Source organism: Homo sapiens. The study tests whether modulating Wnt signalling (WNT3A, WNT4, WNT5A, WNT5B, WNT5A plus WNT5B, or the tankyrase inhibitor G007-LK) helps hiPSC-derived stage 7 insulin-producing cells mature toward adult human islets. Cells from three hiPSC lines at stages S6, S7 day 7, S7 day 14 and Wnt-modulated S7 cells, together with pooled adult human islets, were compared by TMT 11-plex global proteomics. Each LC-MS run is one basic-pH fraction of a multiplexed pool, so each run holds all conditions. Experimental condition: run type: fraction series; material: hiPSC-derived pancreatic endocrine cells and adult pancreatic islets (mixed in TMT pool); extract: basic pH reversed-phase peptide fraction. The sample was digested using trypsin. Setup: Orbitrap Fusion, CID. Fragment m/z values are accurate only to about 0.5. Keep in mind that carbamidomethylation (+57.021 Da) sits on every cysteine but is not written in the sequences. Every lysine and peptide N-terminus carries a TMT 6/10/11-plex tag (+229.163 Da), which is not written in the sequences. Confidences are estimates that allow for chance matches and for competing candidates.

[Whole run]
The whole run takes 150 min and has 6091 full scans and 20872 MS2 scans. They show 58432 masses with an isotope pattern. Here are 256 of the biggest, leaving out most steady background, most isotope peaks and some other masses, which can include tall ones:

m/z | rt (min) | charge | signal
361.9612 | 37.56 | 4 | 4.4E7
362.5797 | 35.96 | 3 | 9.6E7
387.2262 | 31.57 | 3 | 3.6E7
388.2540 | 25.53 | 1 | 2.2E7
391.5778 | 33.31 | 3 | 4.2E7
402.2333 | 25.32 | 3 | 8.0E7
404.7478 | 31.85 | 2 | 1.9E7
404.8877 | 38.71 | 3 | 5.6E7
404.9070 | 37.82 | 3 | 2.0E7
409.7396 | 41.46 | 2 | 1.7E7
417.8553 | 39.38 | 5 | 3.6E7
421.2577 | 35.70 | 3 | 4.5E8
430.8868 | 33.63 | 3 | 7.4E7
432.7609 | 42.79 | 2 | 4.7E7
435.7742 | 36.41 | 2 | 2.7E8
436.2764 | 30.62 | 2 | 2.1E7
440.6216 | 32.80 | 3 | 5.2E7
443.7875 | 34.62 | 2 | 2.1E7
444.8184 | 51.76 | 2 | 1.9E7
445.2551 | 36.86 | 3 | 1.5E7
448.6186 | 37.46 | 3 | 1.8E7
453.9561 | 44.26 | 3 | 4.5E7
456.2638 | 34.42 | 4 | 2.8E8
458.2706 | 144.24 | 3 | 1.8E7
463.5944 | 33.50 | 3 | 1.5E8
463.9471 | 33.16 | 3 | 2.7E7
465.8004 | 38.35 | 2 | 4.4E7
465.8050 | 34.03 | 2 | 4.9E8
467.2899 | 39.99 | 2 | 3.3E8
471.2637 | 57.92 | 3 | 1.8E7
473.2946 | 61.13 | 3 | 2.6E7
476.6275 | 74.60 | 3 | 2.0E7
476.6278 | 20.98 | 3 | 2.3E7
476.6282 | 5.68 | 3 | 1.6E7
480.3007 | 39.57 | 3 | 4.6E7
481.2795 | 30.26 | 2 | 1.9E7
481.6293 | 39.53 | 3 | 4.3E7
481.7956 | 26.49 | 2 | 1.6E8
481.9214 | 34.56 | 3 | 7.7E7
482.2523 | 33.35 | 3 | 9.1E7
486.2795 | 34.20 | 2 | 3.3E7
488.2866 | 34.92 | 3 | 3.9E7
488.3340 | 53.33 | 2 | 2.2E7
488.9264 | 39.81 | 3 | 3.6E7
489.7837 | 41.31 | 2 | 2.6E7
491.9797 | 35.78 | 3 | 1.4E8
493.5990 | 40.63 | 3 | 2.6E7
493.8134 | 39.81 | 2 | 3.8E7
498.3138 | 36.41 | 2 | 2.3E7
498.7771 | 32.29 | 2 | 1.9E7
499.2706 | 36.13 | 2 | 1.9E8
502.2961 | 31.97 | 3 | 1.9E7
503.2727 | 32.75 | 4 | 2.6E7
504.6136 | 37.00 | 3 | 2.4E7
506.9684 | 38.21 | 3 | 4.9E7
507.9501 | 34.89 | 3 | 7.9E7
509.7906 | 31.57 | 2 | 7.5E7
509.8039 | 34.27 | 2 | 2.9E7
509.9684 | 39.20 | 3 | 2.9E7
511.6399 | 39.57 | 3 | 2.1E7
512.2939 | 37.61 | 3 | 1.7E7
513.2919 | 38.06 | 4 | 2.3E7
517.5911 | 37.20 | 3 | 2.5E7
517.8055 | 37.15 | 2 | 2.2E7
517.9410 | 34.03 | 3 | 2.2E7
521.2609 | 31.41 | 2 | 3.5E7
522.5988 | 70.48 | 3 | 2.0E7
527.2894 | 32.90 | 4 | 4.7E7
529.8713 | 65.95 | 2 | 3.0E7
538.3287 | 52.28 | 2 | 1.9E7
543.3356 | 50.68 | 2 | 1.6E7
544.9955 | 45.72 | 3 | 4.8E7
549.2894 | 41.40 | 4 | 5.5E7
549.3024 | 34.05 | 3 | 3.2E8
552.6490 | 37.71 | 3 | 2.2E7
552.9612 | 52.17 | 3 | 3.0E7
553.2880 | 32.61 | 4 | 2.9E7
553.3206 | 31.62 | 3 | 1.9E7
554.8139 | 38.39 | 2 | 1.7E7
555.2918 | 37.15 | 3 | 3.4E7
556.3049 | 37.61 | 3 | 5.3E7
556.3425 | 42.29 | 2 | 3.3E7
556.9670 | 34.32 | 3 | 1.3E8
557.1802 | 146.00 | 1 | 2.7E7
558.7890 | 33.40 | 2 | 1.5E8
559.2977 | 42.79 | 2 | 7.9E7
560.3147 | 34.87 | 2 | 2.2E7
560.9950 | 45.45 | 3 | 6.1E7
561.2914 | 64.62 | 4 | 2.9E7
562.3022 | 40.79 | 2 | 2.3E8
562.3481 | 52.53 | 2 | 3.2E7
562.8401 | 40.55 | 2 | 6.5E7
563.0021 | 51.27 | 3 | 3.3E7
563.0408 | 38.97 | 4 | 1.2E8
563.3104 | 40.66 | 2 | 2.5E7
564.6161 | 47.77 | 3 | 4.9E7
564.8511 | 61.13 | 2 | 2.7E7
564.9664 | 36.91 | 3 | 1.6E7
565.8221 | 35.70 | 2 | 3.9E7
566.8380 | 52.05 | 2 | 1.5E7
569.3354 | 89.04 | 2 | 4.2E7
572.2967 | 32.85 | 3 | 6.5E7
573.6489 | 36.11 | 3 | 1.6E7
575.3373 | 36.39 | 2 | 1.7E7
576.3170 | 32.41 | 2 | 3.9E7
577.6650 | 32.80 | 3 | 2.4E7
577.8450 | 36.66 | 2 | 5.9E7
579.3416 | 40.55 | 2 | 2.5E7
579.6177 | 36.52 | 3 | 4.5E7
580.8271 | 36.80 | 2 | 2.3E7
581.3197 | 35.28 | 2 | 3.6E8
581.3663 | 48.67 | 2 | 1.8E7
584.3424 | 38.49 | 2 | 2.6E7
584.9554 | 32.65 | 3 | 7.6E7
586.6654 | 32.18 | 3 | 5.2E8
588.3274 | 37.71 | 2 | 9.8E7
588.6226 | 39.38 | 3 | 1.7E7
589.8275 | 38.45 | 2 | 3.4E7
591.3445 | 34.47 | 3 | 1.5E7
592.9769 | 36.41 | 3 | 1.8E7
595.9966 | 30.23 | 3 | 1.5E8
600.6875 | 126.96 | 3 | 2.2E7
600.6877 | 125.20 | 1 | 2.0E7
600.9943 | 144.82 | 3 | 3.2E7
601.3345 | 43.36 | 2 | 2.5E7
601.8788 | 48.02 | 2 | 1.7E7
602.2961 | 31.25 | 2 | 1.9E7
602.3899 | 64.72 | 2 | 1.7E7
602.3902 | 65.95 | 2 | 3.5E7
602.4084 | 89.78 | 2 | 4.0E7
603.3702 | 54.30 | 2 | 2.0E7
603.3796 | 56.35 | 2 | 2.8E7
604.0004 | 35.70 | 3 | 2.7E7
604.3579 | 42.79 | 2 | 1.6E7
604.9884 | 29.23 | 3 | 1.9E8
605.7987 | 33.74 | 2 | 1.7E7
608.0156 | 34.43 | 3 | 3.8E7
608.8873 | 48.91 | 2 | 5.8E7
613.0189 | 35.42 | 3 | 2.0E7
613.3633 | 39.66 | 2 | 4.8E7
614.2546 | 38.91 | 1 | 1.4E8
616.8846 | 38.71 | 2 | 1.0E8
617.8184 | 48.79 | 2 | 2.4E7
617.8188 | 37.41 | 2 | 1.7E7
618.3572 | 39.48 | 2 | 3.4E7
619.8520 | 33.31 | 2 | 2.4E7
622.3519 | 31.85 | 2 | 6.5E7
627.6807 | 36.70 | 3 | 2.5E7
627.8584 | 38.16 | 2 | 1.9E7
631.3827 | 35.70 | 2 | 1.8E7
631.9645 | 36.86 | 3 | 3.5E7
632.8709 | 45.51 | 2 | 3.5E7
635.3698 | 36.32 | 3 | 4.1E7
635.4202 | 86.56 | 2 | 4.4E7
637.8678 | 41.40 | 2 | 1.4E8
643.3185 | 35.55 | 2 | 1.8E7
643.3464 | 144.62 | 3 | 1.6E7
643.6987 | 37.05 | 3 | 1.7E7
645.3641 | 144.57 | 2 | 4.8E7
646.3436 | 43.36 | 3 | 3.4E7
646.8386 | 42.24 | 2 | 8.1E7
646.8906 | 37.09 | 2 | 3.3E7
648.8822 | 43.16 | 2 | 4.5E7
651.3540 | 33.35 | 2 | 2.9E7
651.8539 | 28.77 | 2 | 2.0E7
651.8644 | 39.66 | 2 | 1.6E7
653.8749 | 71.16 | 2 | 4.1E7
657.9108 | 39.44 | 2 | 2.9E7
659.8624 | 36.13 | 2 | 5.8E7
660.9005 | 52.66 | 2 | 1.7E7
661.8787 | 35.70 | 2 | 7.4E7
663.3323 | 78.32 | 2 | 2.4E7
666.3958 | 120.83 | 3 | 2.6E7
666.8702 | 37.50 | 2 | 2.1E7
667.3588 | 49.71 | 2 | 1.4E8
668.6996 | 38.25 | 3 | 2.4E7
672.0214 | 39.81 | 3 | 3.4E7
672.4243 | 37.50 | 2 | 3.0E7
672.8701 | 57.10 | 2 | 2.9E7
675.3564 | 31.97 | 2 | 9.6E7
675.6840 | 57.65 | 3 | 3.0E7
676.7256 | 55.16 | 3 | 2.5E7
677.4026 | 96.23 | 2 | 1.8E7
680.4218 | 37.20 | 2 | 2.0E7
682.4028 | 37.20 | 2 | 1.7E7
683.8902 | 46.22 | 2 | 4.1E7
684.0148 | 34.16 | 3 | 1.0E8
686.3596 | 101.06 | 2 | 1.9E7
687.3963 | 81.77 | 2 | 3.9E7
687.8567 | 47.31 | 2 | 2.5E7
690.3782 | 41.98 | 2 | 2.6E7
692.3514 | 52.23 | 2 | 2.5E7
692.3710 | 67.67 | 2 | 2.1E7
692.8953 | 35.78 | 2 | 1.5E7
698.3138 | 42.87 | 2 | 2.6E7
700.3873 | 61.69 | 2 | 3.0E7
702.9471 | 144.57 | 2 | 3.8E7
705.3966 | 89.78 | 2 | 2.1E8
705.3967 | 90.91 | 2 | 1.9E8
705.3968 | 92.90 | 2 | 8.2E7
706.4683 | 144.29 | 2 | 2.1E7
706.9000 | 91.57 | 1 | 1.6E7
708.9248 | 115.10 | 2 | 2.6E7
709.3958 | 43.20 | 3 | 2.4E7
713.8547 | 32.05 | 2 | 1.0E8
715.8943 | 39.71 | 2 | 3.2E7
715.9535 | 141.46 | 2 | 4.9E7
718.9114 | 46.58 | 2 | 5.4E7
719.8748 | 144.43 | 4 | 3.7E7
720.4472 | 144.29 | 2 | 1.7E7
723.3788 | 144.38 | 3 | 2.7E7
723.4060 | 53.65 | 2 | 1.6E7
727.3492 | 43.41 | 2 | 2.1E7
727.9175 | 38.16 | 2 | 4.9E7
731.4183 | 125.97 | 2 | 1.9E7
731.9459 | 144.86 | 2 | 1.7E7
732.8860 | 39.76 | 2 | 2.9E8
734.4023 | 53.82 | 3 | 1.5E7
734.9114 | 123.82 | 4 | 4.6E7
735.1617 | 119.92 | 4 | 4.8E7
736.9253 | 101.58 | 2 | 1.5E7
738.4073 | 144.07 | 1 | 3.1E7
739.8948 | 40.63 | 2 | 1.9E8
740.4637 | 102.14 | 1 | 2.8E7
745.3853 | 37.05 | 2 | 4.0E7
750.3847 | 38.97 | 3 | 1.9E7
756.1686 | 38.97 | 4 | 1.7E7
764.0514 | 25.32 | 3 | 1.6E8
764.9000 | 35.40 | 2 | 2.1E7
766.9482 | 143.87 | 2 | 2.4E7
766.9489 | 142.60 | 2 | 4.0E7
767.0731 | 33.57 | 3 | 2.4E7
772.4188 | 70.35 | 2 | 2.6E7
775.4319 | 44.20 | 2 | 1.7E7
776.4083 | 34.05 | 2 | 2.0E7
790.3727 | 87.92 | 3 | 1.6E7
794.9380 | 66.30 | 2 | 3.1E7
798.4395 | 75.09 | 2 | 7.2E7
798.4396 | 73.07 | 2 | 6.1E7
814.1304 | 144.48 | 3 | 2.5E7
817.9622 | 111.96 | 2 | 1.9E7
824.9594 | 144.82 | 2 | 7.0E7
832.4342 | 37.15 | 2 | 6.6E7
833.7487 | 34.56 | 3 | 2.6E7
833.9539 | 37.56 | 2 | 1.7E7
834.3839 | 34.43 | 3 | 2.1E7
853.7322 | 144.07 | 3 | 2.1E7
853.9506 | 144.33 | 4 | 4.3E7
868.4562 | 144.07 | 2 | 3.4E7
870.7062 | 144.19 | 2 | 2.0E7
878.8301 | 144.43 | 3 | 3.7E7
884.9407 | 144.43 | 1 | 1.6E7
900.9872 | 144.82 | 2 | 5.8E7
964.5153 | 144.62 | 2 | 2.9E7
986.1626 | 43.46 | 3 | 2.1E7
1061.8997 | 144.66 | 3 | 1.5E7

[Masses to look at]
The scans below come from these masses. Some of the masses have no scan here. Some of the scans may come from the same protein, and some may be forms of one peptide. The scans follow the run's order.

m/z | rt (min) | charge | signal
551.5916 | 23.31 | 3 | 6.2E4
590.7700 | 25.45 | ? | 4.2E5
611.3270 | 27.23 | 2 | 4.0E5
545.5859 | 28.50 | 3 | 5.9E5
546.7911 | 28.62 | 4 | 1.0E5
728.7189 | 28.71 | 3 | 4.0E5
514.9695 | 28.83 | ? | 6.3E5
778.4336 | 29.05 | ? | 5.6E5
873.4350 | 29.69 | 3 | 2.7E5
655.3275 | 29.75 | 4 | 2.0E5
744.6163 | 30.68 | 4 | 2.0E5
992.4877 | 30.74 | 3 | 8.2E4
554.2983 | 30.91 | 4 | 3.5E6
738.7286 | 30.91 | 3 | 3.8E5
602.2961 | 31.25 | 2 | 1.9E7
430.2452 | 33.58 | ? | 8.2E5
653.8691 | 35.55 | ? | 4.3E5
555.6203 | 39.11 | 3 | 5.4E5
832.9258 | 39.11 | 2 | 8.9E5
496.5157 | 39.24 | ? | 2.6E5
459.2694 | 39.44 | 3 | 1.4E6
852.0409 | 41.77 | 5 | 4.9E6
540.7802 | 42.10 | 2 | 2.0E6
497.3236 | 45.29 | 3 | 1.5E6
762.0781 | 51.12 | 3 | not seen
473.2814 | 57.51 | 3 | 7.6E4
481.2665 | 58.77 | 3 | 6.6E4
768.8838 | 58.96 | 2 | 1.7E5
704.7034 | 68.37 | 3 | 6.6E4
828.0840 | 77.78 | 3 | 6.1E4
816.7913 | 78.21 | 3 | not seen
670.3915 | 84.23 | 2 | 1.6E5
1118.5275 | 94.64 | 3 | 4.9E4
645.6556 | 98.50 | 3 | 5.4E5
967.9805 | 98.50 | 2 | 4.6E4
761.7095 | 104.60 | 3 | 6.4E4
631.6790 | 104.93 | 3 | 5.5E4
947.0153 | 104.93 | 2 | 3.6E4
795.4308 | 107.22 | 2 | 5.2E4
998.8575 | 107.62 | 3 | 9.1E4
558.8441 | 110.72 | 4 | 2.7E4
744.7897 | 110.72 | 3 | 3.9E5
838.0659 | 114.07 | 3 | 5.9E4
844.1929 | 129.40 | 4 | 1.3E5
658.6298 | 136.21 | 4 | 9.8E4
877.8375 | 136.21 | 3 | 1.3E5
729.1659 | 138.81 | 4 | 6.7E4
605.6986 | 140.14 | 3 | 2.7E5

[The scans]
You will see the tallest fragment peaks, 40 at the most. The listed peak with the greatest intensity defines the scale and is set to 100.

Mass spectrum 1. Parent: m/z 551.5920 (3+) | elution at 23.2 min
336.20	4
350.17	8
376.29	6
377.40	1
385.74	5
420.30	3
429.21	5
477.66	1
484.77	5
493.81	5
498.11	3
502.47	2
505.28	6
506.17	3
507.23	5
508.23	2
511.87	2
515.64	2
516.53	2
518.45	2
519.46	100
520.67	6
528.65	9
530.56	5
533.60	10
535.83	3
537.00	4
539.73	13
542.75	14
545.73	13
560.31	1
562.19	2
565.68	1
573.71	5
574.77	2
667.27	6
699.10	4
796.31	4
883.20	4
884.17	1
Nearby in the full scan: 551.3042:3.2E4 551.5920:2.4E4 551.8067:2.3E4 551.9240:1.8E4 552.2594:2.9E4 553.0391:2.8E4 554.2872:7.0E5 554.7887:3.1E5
ID: CN[Deamidated]GHASECMK [very strong, 99%]
From: Laminin subunit gamma-1 (LAMC1, P11047)
Peak labels: 376.29 y1+ | 507.23 y2+ | 667.27 y3+ | 796.31 y4+ | 505.28 b2+ | 562.19 b3+ | 699.10 b4+ | 385.74 b5++ | 429.21 b6++ | 493.81 b7++ | 573.71 b8++ | 545.73 parent-H2O+++ | 377.40 y1+ isotope | 508.23 y2+ isotope

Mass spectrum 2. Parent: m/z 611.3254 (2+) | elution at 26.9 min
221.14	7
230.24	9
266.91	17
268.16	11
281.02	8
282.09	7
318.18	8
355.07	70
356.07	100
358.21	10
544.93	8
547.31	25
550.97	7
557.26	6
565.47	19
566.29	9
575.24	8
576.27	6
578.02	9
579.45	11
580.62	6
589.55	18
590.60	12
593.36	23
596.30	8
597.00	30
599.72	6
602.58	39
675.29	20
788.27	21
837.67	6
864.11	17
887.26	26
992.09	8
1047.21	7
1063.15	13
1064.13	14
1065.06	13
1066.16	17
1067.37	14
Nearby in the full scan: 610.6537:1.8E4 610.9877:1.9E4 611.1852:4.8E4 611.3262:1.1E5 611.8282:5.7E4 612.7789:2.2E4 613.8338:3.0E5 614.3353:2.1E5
ID: QSTELVCR [very strong, 99%]
From: Conserved oligomeric Golgi complex subunit 6 (COG6, Q9Y2V7)
Peak labels: 547.31 y4+ | 864.11 y7+ | 358.21 b1+ | 675.29 b4+ | 788.27 b5+ | 887.26 b6+ | 1047.21 b7+ | 602.58 parent-H2O++

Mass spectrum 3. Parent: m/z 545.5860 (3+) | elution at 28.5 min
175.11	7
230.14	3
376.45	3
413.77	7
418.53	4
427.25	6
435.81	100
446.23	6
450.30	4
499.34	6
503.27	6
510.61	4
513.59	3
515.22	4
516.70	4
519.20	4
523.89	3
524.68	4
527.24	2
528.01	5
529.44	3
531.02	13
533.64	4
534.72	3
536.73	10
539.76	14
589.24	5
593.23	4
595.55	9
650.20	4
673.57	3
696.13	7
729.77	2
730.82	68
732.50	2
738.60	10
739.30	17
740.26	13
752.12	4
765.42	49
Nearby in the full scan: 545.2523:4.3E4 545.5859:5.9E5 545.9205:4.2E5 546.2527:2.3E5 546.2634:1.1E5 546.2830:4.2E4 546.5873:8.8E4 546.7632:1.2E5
ID: SEGFDTYRCDR [very strong, 99%]
From: Proliferating cell nuclear antigen (PCNA, P12004)
Peak labels: 175.11 y1+ | 450.30 y3+ | 435.81 y6++ | 595.55 y9++ | 446.23 b2+ | 503.27 b3+ | 765.42 b5+ | 515.22 b7++ | 730.82 b10++ | 589.24 y4-NH3+ | 539.76 parent-H2O+++

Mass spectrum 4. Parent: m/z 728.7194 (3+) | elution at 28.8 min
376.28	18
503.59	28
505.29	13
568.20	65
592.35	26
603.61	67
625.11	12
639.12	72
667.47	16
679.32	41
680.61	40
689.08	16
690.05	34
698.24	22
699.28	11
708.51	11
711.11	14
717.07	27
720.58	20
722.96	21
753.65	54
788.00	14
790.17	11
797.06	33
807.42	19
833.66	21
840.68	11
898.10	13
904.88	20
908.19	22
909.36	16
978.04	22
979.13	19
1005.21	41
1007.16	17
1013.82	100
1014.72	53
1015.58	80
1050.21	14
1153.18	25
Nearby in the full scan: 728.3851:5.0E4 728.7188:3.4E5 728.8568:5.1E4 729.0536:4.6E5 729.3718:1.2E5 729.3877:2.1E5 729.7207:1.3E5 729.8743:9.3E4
ID: CEKEEAATQSSEK [very strong, 99%]
From: Trafficking protein particle complex subunit 8 (TRAPPC8, Q9Y2L5)
Peak labels: 376.28 y1+ | 505.29 y2+ | 592.35 y3+ | 679.32 y4+ | 807.42 y5+ | 908.19 y6+ | 1050.21 y8+ | 833.66 y11++ | 898.10 y12++ | 1005.21 b4+ | 568.20 b5++ | 603.61 b6++ | 639.12 b7++ | 689.08 b8++ | 753.65 b9++ | 797.06 b10++ | 840.68 b11++ | 904.88 b12++ | 790.17 y5-NH3+ | 788.00 b10-H2O++ | 722.96 parent-H2O+++ | 909.36 y6+ isotope

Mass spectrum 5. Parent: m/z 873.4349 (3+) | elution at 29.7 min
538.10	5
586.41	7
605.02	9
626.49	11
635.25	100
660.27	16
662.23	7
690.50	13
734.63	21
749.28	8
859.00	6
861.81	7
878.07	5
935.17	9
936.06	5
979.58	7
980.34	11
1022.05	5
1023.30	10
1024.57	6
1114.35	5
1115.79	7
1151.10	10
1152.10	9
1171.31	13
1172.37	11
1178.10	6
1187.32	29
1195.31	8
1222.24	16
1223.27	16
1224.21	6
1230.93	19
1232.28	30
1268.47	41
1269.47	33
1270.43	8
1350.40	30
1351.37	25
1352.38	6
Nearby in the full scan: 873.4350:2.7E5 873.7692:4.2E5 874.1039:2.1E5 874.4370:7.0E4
ID: CNTGSEGSEAQPPGKPSTEAR [very strong, 99%]
From: Membrane-associated phosphatidylinositol transfer protein 1 (PITPNM1, O00562)
Peak labels: 660.27 y6+ | 1171.31 y9+ | 586.41 y9++ | 1268.47 y10+ | 635.25 y10++ | 734.63 y12++ | 605.02 b3+ | 662.23 b4+ | 749.28 b5+ | 878.07 b6+ | 1022.05 b8+ | 1151.10 b9+ | 1222.24 b10+ | 1350.40 b11+ | 980.34 b15++ | 1187.32 b19++ | 861.81 y15-H2O++ | 1178.10 b19-H2O++ | 935.17 b7+ or y16++ | 1152.10 b9+ isotope | 1172.37 y9+ isotope | 1269.47 y10+ isotope | 1351.37 b11+ isotope

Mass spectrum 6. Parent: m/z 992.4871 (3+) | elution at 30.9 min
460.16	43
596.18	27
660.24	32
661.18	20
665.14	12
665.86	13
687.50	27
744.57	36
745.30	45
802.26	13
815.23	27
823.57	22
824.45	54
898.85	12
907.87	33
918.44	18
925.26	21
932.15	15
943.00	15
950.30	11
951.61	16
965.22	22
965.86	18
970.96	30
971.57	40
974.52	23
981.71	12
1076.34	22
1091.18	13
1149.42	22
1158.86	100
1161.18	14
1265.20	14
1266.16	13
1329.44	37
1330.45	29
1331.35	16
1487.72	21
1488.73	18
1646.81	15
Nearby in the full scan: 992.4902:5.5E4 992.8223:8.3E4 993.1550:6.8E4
ID: KSEDGTPAEDGTPAATGGSQPPSM[Oxidation]GR [strong, 90%]
From: Myb-binding protein 1A (MYBBP1A, Q9BQG0)
Peak labels: 660.24 y6+ | 932.15 y9+ | 1329.44 y14+ | 665.14 y14++ | 1487.72 y16+ | 744.57 y16++ | 802.26 y17++ | 950.30 y20++ | 918.44 b4+ | 460.16 b4++ | 1076.34 b6+ | 687.50 b9++ | 745.30 b10++ | 1646.81 b12+ | 907.87 b14++ | 1158.86 b20++ | 898.85 b14-H2O++ | 1149.42 b20-H2O++ | 1330.45 y14+ isotope

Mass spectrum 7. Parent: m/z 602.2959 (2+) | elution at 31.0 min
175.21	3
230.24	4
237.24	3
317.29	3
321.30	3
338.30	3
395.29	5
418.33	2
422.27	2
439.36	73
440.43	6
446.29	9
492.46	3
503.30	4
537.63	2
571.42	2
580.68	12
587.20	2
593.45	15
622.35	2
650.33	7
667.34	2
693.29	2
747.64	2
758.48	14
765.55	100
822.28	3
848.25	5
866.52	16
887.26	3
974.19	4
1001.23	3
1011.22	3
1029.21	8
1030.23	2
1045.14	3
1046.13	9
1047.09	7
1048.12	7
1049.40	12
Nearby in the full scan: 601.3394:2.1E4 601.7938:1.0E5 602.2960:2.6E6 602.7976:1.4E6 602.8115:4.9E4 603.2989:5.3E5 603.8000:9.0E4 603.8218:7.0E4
Compared with scan 3, the neutral mass is about 431.16 Da lighter. The peaks in common include that scan's b2+, b3+, b5+ and y1+.
ID: SEGFDTYR [very strong, 99%]
From: Proliferating cell nuclear antigen (PCNA, P12004)
Peak labels: 175.21 y1+ | 338.30 y2+ | 439.36 y3+ | 758.48 y6+ | 317.29 b1+ | 446.29 b2+ | 503.30 b3+ | 650.33 b4+ | 765.55 b5+ | 866.52 b6+ | 321.30 y2-NH3+ | 422.27 y3-NH3+ | 418.33 a2+ | 593.45 parent-H2O++ | 440.43 y3+ isotope

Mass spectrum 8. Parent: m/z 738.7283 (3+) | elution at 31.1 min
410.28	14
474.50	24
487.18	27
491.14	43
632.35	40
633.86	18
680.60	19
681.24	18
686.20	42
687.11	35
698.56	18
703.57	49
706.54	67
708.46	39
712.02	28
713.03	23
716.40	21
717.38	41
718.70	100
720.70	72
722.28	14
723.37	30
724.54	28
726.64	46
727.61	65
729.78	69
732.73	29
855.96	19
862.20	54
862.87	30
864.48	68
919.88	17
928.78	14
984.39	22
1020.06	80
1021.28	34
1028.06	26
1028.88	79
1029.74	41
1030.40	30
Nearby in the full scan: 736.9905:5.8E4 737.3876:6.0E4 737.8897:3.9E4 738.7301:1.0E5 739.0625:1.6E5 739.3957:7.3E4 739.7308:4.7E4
ID: QEPVKPEEGRDMANR [very strong, 99%]
From: Transforming protein RhoA (RHOA, P61586)
Peak labels: 491.14 y4+ | 410.28 y7++ | 864.48 y13++ | 487.18 b2+ | 633.86 b7++ | 698.56 b8++ | 862.87 b11++ | 732.73 parent-H2O+++

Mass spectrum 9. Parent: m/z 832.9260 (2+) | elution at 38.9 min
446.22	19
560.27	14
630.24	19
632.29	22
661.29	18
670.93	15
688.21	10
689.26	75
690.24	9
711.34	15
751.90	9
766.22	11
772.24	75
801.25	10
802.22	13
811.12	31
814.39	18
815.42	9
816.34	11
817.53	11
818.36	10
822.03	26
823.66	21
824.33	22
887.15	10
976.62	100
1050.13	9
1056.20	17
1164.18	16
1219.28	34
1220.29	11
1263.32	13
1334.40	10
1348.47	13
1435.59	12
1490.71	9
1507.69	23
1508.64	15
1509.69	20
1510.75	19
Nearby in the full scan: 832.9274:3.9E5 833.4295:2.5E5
ID: SQ[Deamidated]GGEPTYNVAVGR [very strong, 98%]
From: Isoform IIb of Profilin-2 (PFN2, P35080-2) (or a close relative)
Peak labels: 976.62 y9+ | 1219.28 y12+ | 1348.47 y13+ | 446.22 b2+ | 560.27 b4+ | 689.26 b5+ | 887.15 b7+ | 1164.18 b9+ | 1263.32 b10+ | 1334.40 b11+ | 1490.71 b13+ | 661.29 a5+ | 823.66 parent-H2O++ | 690.24 b5+ isotope | 1220.29 y12+ isotope

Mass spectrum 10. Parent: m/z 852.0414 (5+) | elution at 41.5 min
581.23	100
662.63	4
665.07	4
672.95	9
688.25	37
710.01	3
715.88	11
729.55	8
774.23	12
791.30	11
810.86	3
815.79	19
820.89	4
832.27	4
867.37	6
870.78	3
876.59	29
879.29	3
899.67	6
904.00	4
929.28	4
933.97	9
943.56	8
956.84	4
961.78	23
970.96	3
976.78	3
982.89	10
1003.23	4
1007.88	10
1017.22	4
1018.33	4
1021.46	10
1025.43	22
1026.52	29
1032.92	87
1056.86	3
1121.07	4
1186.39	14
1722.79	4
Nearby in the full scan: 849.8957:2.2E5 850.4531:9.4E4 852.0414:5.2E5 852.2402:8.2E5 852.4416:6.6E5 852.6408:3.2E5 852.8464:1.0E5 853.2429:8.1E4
ID: VSQGSKDPAEGDGAQPEETPRDGDKPEETQGK [strong, 90%]
From: Neutral alpha-glucosidase AB (GANAB, Q14697)
Peak labels: 791.30 y5+ | 1186.39 y17++ | 876.59 y20+++ | 933.97 y22+++ | 976.78 y23+++ | 1032.92 y25+++ | 688.25 b5+ | 581.23 b7++ | 665.07 b9++ | 729.55 b10++ | 815.79 b12++ | 879.29 b14++ | 943.56 b15++ | 1121.07 b18++ | 961.78 b24+++ | 982.89 b16-H2O++ | 774.23 y5-NH3+ or y10++

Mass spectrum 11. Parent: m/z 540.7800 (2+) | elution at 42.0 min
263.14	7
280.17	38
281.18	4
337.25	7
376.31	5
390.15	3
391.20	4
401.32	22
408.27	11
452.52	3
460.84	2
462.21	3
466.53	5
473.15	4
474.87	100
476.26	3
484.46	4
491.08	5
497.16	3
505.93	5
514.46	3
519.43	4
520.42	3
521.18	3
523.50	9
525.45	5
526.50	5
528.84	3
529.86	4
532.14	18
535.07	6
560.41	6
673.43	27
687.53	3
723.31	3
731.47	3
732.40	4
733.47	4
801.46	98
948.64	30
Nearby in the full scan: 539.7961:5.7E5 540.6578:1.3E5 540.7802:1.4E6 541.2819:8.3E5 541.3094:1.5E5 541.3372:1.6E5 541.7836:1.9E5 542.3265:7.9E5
ID: ESNIQFN [very strong, 98%]
From: Small ribosomal subunit protein mS31 (MRPS31, Q92665)
Peak labels: 280.17 y2+ | 408.27 y3+ | 560.41 b3+ | 673.43 b4+ | 801.46 b5+ | 948.64 b6+ | 263.14 y2-NH3+ | 390.15 y3-H2O+ | 391.20 y3-NH3+ | 532.14 parent-H2O++

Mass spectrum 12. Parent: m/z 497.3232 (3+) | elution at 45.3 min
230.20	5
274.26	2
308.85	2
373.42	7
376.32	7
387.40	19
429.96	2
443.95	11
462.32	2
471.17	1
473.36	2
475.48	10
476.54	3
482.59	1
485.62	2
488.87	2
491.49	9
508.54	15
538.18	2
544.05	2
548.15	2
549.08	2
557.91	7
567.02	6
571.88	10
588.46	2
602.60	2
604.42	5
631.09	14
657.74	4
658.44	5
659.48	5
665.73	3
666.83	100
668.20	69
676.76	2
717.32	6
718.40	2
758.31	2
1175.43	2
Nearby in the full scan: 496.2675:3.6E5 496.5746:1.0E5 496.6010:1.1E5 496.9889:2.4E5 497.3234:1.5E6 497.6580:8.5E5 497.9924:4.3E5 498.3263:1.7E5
ID: GKELEVK [very strong, 98%]
From: Laminin subunit gamma-1 (LAMC1, P11047) (or a close relative)
Peak labels: 376.32 y1+ | 475.48 y2+ | 604.42 y3+ | 717.32 y4+ | 602.60 y6++ | 387.40 b3++ | 443.95 b4++ | 508.54 b5++ | 557.91 b6++ | 549.08 b6-H2O++ | 491.49 parent-H2O+++ | 476.54 y2+ isotope | 718.40 y4+ isotope

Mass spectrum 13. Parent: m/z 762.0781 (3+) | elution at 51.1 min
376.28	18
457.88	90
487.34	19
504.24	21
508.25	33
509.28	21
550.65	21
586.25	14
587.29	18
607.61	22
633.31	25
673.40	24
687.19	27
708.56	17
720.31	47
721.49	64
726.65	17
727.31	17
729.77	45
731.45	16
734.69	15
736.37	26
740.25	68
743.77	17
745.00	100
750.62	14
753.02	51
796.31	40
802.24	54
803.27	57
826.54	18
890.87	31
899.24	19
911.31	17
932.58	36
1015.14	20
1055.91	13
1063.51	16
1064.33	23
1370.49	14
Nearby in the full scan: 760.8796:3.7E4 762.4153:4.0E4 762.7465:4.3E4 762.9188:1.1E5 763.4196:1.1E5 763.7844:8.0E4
ID: KVLDANNCDYEQK [very strong, 99%]
From: Serine/threonine-protein kinase MARK1 (MARK1, Q9P0L2)
Peak labels: 376.28 y1+ | 504.24 y2+ | 633.31 y3+ | 796.31 y4+ | 911.31 y5+ | 1370.49 y9+ | 743.77 y10++ | 587.29 b1+ | 457.88 b4++ | 550.65 b6++ | 607.61 b7++ | 687.19 b8++ | 745.00 b9++ | 826.54 b10++ | 890.87 b11++ | 487.34 y2-NH3+ | 736.37 b9-NH3++ or b9-H2O++

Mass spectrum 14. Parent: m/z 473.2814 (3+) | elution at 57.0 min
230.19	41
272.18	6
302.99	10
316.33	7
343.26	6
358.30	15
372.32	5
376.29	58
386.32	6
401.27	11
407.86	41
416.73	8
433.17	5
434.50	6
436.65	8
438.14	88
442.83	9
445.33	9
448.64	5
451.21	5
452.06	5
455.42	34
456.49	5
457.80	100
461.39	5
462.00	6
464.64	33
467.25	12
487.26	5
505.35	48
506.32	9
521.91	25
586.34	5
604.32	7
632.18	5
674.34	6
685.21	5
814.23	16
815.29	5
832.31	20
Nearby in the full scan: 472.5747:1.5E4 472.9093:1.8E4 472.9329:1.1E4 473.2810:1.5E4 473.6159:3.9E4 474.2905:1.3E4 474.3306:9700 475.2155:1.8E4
ID: DAAVVEVEK [moderate, 70%] or EVQDIVEK [very weak, 30%]
The fragments do not clearly separate these candidates.
From: Protein sidekick-2 (SDK2, Q58EX2), if the peptide is right
Peak labels (first sequence): 376.29 y1+ | 505.35 y2+ | 604.32 y3+ | 302.99 y3++ | 832.31 y5+ | 416.73 y5++ | 685.21 b5+ | 343.26 b5++ | 814.23 b6+ | 407.86 b6++ | 521.91 b8++ | 358.30 y1-H2O+ or y4-H2O++ | 467.25 parent-H2O+++ | 506.32 y2+ isotope | 815.29 b6+ isotope

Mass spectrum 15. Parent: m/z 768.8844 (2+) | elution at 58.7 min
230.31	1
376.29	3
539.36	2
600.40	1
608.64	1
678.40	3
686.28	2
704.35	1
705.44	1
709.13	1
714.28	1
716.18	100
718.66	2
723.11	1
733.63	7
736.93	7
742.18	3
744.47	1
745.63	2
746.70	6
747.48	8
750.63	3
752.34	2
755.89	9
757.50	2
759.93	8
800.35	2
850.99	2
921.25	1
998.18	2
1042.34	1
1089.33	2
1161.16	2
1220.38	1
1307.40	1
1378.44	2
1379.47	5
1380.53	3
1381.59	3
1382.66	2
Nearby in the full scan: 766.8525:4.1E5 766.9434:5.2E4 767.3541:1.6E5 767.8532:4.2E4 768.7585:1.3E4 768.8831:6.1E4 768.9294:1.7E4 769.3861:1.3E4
ID: SMCENFYK [strong, 90%]
From: Synaptojanin-1 (SYNJ1, O43426)
Peak labels: 376.29 y1+ | 1089.33 y6+ | 736.93 b4+ | 998.18 b6+ | 759.93 parent-H2O++

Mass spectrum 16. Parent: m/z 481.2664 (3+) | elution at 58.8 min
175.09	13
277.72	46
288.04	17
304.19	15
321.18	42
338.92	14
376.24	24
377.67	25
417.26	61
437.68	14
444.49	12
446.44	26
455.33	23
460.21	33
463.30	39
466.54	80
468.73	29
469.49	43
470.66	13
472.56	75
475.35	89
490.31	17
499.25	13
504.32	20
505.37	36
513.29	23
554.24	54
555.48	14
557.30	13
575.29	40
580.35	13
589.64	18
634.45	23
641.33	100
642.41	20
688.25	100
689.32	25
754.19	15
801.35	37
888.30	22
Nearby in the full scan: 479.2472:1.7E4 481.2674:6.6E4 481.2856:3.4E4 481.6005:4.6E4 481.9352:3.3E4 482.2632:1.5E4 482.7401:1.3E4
ID: EESLLSHIER [very strong, 99%]
From: Zinc finger protein 516 (ZNF516, Q92618)
Peak labels: 175.09 y1+ | 304.19 y2+ | 417.26 y3+ | 554.24 y4+ | 277.72 y4++ | 641.33 y5+ | 321.18 y5++ | 754.19 y6+ | 377.67 y6++ | 575.29 b3+ | 688.25 b4+ | 801.35 b5+ | 888.30 b6+ | 513.29 b7++ | 634.45 b9++ | 468.73 y8-H2O++ | 557.30 b3-H2O+ | 504.32 b7-H2O++ | 460.21 a2+ | 475.35 parent-H2O+++ | 642.41 y5+ isotope | 689.32 b4+ isotope

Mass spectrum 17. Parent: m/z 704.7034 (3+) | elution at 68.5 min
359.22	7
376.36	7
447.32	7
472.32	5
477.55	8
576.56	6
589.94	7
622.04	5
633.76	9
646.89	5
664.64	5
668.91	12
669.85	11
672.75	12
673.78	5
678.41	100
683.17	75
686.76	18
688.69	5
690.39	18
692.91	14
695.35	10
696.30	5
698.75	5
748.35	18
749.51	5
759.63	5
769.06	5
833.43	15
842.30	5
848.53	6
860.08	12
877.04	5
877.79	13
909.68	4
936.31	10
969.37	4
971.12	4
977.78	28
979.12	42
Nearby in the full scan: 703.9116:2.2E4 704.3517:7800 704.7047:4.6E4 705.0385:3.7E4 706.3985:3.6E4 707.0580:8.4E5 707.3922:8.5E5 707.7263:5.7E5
ID: EAQQALGSAAADATEAK with a sodium ion in place of a proton (+21.982 Da) (unlocalised) [strong, 90%]
From: Laminin subunit gamma-1 (LAMC1, P11047)
Peak labels: 376.36 y1+ | 447.32 y2+ | 576.56 y3+ | 748.35 y5+ | 622.04 y11++ | 678.41 y12++ | 877.79 y16++ | 359.22 b1+ | 683.17 b12++ | 860.08 b16-H2O++ | 749.51 y5+ isotope

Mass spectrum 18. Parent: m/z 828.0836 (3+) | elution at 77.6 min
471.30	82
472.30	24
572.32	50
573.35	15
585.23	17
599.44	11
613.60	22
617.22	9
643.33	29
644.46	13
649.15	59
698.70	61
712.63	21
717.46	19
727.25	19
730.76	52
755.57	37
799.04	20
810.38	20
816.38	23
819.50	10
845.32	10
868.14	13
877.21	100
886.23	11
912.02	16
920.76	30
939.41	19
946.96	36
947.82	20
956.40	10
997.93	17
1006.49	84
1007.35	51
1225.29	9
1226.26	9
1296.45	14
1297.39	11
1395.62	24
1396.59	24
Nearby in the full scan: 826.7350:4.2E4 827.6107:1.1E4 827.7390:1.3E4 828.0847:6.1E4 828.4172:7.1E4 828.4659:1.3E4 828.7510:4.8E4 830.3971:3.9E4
ID: LNQPYCGYAVGGSGVSATPAQR [strong, 90%]
From: NLR family member X1 (NLRX1, Q86UT6)
Peak labels: 471.30 y4+ | 572.32 y5+ | 643.33 y6+ | 886.23 y9+ | 819.50 y17++ | 845.32 b5+ | 1296.45 b9+ | 1395.62 b10+ | 727.25 b11++ | 755.57 b12++ | 799.04 b13++ | 877.21 b15++ | 920.76 b16++ | 1006.49 b18++ | 810.38 y17-H2O++ | 868.14 b15-H2O++ | 946.96 b17-H2O++ | 956.40 y10-NH3+ or b17++ | 472.30 y4+ isotope | 573.35 y5+ isotope | 644.46 y6+ isotope | 1297.39 b9+ isotope | 1396.59 b10+ isotope

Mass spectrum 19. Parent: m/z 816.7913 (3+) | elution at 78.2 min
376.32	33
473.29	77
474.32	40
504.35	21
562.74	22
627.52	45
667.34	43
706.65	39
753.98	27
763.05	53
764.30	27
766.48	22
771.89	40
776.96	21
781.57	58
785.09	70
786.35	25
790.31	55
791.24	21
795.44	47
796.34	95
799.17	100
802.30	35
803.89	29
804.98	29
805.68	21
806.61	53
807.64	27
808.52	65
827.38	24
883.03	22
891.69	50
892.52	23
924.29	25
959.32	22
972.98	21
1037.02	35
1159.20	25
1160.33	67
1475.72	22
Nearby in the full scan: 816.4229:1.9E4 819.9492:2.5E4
ID: RQLQQLQEGTLQEYQK [very strong, 99%]
From: Sin3 histone deacetylase corepressor complex component SDS3 (SUDS3, Q9H7L9)
Peak labels: 376.32 y1+ | 504.35 y2+ | 667.34 y3+ | 796.34 y4+ | 924.29 y5+ | 562.74 b7++ | 706.65 b10++ | 763.05 b11++ | 827.38 b12++ | 891.69 b13++ | 972.98 b14++ | 1037.02 b15++ | 753.98 b11-H2O++ | 627.52 b8++ or b3+ | 959.32 y14-H2O++ or y14-NH3++

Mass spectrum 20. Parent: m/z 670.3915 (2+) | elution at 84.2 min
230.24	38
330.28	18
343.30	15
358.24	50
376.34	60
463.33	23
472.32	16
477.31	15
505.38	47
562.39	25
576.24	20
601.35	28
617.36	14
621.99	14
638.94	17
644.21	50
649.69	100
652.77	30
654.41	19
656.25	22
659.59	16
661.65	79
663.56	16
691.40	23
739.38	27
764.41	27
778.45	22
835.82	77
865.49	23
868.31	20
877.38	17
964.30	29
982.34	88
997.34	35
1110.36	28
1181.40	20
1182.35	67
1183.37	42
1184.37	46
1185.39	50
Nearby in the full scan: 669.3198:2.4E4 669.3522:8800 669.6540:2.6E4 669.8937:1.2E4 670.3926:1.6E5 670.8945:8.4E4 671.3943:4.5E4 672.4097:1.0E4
ID: QFWSSVK [very strong, 99%]
From: PAX3- and PAX7-binding protein 1 (PAXBP1, Q9Y5B6)
Peak labels: 376.34 y1+ | 562.39 y3+ | 358.24 b1+ | 505.38 b2+ | 691.40 b3+ | 778.45 b4+ | 865.49 b5+ | 330.28 a1+ | 477.31 a2+ | 661.65 parent-H2O++

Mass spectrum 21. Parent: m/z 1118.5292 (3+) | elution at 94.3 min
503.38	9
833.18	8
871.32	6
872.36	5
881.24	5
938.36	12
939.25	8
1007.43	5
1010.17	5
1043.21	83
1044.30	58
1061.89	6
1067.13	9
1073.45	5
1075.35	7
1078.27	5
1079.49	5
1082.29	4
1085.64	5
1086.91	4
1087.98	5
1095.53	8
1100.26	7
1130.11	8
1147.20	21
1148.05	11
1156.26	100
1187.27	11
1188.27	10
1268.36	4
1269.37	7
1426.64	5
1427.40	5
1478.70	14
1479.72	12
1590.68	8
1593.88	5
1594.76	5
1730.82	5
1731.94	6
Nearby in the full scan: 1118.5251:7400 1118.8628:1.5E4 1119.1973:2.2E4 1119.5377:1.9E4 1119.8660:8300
ID: CLPAAEGDPQGQGLHDGSFGPASGTLGQEDR [strong, 90%]
From: Phosphatidylinositol 3,4,5-trisphosphate-dependent Rac exchanger 1 protein (PREX1, Q8TCU6)
Peak labels: 1187.27 y12+ | 1478.70 y15+ | 1730.82 y17+ | 1156.26 y23++ | 503.38 b2+ | 871.32 b6+ | 938.36 b16++ | 1010.17 b18++ | 1590.68 b30++ | 1043.21 y21++ or b8+ | 1147.20 y23-H2O++ or y23-NH3++ | 1188.27 y12+ isotope | 1479.72 y15+ isotope | 1731.94 y17+ isotope

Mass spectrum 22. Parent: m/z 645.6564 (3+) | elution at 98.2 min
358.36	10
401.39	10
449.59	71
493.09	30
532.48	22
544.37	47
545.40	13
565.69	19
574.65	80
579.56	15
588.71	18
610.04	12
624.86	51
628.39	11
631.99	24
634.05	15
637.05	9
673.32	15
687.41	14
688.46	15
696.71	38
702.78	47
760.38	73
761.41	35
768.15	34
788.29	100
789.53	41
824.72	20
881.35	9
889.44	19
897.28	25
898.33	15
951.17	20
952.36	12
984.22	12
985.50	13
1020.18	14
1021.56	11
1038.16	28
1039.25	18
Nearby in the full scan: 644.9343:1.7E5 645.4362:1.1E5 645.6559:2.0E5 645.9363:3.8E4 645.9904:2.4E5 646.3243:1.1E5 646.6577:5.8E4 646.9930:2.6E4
ID: QADEDYSHDLMLLR [very strong, 99%]
From: Kallikrein-1 (KLK1, P06870)
Peak labels: 532.48 y4+ | 760.38 y6+ | 897.28 y7+ | 449.59 y7++ | 493.09 y8++ | 574.65 y9++ | 631.99 y10++ | 696.71 y11++ | 358.36 b1+ | 544.37 b3+ | 673.32 b4+ | 788.29 b5+ | 951.17 b6+ | 588.71 b8++ | 702.78 b10++ | 768.15 b11++ | 824.72 b12++ | 881.35 b13++ | 628.39 y5-NH3+ | 687.41 y11-H2O++ | 401.39 y3+ or a2+ | 545.40 b3+ isotope | 761.41 y6+ isotope | 898.33 y7+ isotope | 952.36 b6+ isotope

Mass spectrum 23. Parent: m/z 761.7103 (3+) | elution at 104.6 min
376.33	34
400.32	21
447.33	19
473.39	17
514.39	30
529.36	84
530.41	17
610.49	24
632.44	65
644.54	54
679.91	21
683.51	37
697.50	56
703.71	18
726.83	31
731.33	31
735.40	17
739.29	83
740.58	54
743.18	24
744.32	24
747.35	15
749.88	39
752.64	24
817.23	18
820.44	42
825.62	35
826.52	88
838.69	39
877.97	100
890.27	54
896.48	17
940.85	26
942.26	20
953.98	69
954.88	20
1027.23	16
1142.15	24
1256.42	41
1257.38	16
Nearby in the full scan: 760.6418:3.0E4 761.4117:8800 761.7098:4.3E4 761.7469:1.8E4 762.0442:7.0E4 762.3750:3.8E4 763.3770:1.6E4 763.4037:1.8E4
ID: GLPLEVSSEDHMDDGSPIR [very strong, 99%]
From: 5-oxoprolinase (OPLAH, O14841)
Peak labels: 529.36 y5+ | 890.27 y8+ | 1027.23 y9+ | 514.39 y9++ | 1142.15 y10+ | 679.91 y12++ | 942.26 y17++ | 400.32 b2+ | 610.49 b4+ | 739.29 b5+ | 1256.42 b10+ | 697.50 b11++ | 820.44 b13++ | 877.97 b14++ | 940.85 b16-H2O++ | 530.41 y5+ isotope | 1257.38 b10+ isotope

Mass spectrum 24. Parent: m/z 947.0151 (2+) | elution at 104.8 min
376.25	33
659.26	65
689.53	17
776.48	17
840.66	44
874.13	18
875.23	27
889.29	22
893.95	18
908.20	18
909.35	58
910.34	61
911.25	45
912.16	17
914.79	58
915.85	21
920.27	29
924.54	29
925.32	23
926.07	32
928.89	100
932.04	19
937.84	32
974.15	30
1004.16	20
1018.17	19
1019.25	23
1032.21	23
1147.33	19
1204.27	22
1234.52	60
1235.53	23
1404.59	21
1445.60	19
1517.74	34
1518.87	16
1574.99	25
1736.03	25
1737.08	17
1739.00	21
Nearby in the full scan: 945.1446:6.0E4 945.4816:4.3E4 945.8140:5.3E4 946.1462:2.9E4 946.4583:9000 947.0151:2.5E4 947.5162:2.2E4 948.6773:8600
ID: EGQDSEELSSLIK [very strong, 99%]
From: Hormone-sensitive lipase (LIPE, Q05469)
Peak labels: 376.25 y1+ | 689.53 y4+ | 776.48 y5+ | 889.29 y6+ | 1147.33 y8+ | 1234.52 y9+ | 659.26 b4+ | 875.23 b6+ | 1004.16 b7+ | 1204.27 b9+ | 1404.59 b11+ | 1517.74 b12+ | 937.84 parent-H2O++ | 1235.53 y9+ isotope | 1518.87 b12+ isotope

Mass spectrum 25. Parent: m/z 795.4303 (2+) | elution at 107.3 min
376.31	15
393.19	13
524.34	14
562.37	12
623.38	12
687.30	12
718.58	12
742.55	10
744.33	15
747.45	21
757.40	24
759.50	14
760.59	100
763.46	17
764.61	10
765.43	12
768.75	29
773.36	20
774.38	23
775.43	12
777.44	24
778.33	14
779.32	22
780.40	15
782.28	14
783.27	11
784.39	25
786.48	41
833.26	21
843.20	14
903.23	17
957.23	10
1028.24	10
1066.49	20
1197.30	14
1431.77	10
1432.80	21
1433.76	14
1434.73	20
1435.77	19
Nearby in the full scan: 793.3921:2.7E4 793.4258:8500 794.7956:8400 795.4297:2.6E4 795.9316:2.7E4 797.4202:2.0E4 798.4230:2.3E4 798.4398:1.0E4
ID: YMYGVNAWK [very strong, 99%]
From: Zinc finger MYM-type protein 4 (ZMYM4, Q5VZL5)
Peak labels: 376.31 y1+ | 562.37 y2+ | 747.45 y4+ | 903.23 y6+ | 1066.49 y7+ | 393.19 b1+ | 524.34 b2+ | 687.30 b3+ | 744.33 b4+ | 843.20 b5+ | 957.23 b6+ | 786.48 parent-H2O++

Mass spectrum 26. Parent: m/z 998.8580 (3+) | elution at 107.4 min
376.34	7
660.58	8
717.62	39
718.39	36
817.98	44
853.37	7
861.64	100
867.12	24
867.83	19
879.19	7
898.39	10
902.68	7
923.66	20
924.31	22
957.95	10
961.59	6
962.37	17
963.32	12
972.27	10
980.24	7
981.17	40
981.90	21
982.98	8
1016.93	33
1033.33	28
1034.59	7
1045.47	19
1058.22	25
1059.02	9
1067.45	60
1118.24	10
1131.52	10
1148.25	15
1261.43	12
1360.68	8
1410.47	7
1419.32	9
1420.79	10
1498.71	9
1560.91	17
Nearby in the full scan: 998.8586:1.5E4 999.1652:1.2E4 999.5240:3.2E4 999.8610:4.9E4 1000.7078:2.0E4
ID: SEGNEKSEDAEVLDATPSGIMK [strong, 90%]
From: WD repeat-containing protein 44 (WDR44, Q5JSH3)
Peak labels: 376.34 y1+ | 861.64 y6+ | 962.37 y7+ | 1033.33 y8+ | 1148.25 y9+ | 1261.43 y10+ | 1360.68 y11+ | 902.68 y15++ | 660.58 b8++ | 717.62 b9++ | 817.98 b11++ | 867.12 b12++ | 924.31 b13++ | 981.17 b14++ | 1016.93 b15++ | 1067.45 b16++ | 1131.52 y9-NH3+ | 972.27 b14-H2O++ | 1058.22 b16-H2O++ | 963.32 y7+ isotope

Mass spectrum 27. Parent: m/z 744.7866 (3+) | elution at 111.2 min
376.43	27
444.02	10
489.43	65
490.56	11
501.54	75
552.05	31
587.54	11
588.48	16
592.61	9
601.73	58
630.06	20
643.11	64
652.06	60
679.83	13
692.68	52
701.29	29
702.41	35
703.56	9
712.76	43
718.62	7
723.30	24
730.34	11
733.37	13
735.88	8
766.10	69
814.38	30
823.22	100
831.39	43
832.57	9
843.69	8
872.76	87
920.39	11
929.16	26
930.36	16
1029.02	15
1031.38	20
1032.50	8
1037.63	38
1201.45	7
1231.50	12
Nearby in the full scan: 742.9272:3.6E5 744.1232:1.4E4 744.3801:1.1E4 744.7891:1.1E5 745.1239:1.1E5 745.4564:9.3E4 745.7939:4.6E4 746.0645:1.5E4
ID: VKAEDTVTVENVLK [very strong, 99%]
From: Carboxypeptidase B (CPB1, P15086)
Peak labels: 376.43 y1+ | 489.43 y2+ | 588.48 y3+ | 702.41 y4+ | 831.39 y5+ | 1031.38 y7+ | 1231.50 y9+ | 444.02 b4++ | 501.54 b5++ | 552.05 b6++ | 1201.45 b7+ | 601.73 b7++ | 652.06 b8++ | 701.29 b9++ | 766.10 b10++ | 823.22 b11++ | 872.76 b12++ | 929.16 b13++ | 490.56 y2+ isotope | 703.56 y4+ isotope | 832.57 y5+ isotope | 1032.50 y7+ isotope

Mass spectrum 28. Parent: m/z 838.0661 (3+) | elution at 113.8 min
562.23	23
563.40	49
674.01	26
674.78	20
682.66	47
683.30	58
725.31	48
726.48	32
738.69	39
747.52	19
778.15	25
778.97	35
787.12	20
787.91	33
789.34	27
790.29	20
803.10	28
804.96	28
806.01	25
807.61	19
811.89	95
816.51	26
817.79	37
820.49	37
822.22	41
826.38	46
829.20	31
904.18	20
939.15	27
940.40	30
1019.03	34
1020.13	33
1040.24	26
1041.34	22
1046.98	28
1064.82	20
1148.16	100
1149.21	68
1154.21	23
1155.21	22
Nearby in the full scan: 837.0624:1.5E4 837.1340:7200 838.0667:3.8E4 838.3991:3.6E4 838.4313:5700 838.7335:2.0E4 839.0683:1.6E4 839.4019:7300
ID: VSFPEDDEPLNTVDYHYSR [very strong, 99%]
From: Semaphorin-6D (SEMA6D, Q8NFY4)
Peak labels: 562.23 y4+ | 725.31 y5+ | 939.15 y7+ | 1040.24 y8+ | 1154.21 y9+ | 683.30 y11++ | 747.52 y12++ | 804.96 y13++ | 789.34 b5+ | 904.18 b6+ | 787.12 b12++ | 1041.34 y8+ isotope

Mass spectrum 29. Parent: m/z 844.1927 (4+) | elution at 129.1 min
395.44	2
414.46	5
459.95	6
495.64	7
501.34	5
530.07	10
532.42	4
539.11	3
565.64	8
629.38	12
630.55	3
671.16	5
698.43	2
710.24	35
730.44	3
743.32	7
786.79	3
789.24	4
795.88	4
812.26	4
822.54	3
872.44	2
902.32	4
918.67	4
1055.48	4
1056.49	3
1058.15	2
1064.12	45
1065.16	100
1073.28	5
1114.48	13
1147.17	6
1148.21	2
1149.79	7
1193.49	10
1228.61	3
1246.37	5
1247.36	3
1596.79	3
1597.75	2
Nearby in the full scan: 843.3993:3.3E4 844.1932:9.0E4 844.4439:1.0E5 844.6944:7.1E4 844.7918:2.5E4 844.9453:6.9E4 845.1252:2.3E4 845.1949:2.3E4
ID: GTLQCEASAVPSAEFQWYKDDKR [very strong, 99%]
From: Neurotrimin (NTM, Q9P121)
Peak labels: 532.42 y2+ | 1596.79 y8+ | 872.44 y9++ | 1064.12 y13++ | 710.24 y13+++ | 1114.48 y14++ | 1149.79 y15++ | 1193.49 y16++ | 795.88 y16+++ | 501.34 b3+ | 629.38 b4+ | 789.24 b5+ | 530.07 b8-H2O++ | 630.55 b4+ isotope | 1597.75 y8+ isotope

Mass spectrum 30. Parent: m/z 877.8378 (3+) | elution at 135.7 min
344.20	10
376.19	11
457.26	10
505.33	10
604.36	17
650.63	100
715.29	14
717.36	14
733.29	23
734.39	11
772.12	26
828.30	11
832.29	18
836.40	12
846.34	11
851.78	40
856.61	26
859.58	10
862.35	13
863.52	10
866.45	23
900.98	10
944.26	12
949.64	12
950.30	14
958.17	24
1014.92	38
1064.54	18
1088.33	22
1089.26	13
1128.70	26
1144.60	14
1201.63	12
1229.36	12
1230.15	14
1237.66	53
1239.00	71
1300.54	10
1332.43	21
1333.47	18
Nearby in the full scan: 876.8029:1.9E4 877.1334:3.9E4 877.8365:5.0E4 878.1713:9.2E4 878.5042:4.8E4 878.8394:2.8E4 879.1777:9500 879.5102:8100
ID: NLFEVQENEPQKLVEK [very strong, 99%]
From: Voltage-dependent calcium channel subunit alpha-2/delta-2 (CACNA2D2, Q9NY47)
Peak labels: 376.19 y1+ | 505.33 y2+ | 717.36 y4+ | 650.63 y7++ | 772.12 y9++ | 836.40 y10++ | 900.98 y11++ | 950.30 y12++ | 1088.33 y14++ | 1144.60 y15++ | 344.20 b1+ | 457.26 b2+ | 733.29 b4+ | 832.29 b5+ | 1332.43 b9+ | 958.17 b12++ | 1064.54 b14++ | 1128.70 b15++ | 604.36 y3+ or b3+ | 1014.92 y13++ or b13++ | 734.39 b4+ isotope | 1333.47 b9+ isotope

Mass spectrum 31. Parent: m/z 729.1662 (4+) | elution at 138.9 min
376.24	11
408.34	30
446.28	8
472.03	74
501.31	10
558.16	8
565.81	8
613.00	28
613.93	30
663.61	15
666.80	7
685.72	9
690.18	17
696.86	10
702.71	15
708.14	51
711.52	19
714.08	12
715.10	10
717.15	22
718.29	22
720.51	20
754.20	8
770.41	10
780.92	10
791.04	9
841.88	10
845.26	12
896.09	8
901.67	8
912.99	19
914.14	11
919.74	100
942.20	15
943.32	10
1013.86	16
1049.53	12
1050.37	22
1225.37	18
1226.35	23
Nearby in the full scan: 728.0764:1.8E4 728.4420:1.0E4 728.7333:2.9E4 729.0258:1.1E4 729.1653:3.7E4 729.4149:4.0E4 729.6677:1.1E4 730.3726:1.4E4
ID: LKDGEETTVEEIKAFCK [very strong, 99%]
From: Medium-chain acyl-CoA ligase ACSF2, mitochondrial (ACSF2, Q96CM8)
Peak labels: 376.24 y1+ | 754.20 y4+ | 613.00 y6++ | 841.88 y10++ | 1050.37 y14++ | 408.34 b3++ | 501.31 b5++ | 565.81 b6++ | 666.80 b8++ | 780.92 b10++ | 845.26 b11++

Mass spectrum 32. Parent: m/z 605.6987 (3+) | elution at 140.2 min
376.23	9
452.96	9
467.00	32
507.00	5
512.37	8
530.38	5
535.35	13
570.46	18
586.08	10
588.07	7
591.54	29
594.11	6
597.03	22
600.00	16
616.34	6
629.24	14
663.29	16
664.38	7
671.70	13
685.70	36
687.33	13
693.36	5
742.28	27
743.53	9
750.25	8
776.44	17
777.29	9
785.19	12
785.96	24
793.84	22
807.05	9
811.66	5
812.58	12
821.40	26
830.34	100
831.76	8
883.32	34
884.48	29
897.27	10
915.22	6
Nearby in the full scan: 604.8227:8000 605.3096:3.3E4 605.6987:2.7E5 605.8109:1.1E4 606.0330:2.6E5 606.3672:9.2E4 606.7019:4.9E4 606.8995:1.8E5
ID: TGFQLRPVAGLLSAR [very strong, 99%]
From: Tyrosine 3-monooxygenase (TH, P07101)
Peak labels: 616.34 y6+ | 687.33 y7+ | 883.32 y9+ | 535.35 b3+ | 663.29 b4+ | 776.44 b5+ | 467.00 b6++ | 629.24 b10++ | 685.70 b11++ | 742.28 b12++ | 785.96 b13++ | 821.40 b14++ | 591.54 b9-H2O++ | 664.38 b4+ isotope | 777.29 b5+ isotope

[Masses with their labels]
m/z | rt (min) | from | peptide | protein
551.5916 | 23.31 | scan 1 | CN[Deamidated]GHASECMK | LAMC1
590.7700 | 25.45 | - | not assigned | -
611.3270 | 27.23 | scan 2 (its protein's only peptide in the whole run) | QSTELVCR | COG6 (rests on one peptide)
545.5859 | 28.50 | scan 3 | SEGFDTYRCDR | PCNA
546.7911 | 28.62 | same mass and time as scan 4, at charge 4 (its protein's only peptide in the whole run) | CEKEEAATQSSEK | TRAPPC8 (rests on one peptide)
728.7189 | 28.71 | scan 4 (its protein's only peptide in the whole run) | CEKEEAATQSSEK | TRAPPC8 (rests on one peptide)
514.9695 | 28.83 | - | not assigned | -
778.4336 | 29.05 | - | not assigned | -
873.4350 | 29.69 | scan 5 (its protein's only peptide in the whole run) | CNTGSEGSEAQPPGKPSTEAR | PITPNM1 (rests on one peptide)
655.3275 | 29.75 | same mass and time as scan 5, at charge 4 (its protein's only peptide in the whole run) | CNTGSEGSEAQPPGKPSTEAR | PITPNM1 (rests on one peptide)
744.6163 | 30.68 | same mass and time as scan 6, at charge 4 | KSEDGTPAEDGTPAATGGSQPPSM[Oxidation]GR | MYBBP1A
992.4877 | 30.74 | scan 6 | KSEDGTPAEDGTPAATGGSQPPSM[Oxidation]GR | MYBBP1A
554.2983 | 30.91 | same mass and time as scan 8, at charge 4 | QEPVKPEEGRDMANR | RHOA
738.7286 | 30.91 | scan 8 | QEPVKPEEGRDMANR | RHOA
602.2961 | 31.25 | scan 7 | SEGFDTYR | PCNA
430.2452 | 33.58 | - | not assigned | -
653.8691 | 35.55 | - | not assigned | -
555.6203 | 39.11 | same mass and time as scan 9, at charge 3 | SQ[Deamidated]GGEPTYNVAVGR | PFN2 (or a close relative)
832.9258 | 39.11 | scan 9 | SQ[Deamidated]GGEPTYNVAVGR | PFN2 (or a close relative)
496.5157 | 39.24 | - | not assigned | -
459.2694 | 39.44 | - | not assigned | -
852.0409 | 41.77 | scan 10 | VSQGSKDPAEGDGAQPEETPRDGDKPEETQGK | GANAB
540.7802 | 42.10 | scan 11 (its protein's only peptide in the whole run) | ESNIQFN | MRPS31 (rests on one peptide)
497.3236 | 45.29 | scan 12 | GKELEVK | LAMC1 (or a close relative)
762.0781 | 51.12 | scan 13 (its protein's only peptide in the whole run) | KVLDANNCDYEQK | MARK1 (rests on one peptide)
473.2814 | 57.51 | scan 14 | DAAVVEVEK (uncertain) | SDK2, if the peptide is right
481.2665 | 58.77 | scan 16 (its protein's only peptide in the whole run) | EESLLSHIER | ZNF516 (rests on one peptide)
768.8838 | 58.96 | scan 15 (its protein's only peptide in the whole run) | SMCENFYK | SYNJ1 (rests on one peptide)
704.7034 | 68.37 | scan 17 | EAQQALGSAAADATEAK + a sodium ion in place of a proton (+21.982 Da) (site open) | LAMC1
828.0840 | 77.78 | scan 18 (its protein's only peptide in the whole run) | LNQPYCGYAVGGSGVSATPAQR | NLRX1 (rests on one peptide)
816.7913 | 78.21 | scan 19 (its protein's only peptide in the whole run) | RQLQQLQEGTLQEYQK | SUDS3 (rests on one peptide)
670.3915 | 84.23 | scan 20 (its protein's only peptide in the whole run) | QFWSSVK | PAXBP1 (rests on one peptide)
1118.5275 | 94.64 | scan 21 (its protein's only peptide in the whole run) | CLPAAEGDPQGQGLHDGSFGPASGTLGQEDR | PREX1 (rests on one peptide)
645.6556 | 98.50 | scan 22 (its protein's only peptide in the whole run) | QADEDYSHDLMLLR | KLK1 (rests on one peptide)
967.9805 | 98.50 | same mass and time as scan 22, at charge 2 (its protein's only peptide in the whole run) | QADEDYSHDLMLLR | KLK1 (rests on one peptide)
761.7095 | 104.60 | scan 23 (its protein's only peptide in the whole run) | GLPLEVSSEDHMDDGSPIR | OPLAH (rests on one peptide)
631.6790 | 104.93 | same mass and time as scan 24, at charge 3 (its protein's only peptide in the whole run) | EGQDSEELSSLIK | LIPE (rests on one peptide)
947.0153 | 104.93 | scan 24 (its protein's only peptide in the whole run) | EGQDSEELSSLIK | LIPE (rests on one peptide)
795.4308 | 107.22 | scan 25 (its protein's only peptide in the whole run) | YMYGVNAWK | ZMYM4 (rests on one peptide)
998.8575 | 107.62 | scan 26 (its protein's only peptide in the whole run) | SEGNEKSEDAEVLDATPSGIMK | WDR44 (rests on one peptide)
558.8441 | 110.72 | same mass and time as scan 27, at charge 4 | VKAEDTVTVENVLK | CPB1
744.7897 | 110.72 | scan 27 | VKAEDTVTVENVLK | CPB1
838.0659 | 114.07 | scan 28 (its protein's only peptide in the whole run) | VSFPEDDEPLNTVDYHYSR | SEMA6D (rests on one peptide)
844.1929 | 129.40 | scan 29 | GTLQCEASAVPSAEFQWYKDDKR | NTM
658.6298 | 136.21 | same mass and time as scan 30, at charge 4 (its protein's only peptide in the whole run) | NLFEVQENEPQKLVEK | CACNA2D2 (rests on one peptide)
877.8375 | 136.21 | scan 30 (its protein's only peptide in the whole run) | NLFEVQENEPQKLVEK | CACNA2D2 (rests on one peptide)
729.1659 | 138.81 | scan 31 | LKDGEETTVEEIKAFCK | ACSF2
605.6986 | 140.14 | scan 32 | TGFQLRPVAGLLSAR | TH

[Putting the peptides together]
- Scans 1, 12 and 17: 3 peptides of Laminin subunit gamma-1 (LAMC1, P11047). These scans cover residues 288-297, 1316-1322 and 1407-1423 of its 1609 residues. 1 of the peptides could also come from a close relative.
- Scans 3 and 7: 2 peptides of Proliferating cell nuclear antigen (PCNA, P12004). These scans cover residues 54-64 of its 261 residues.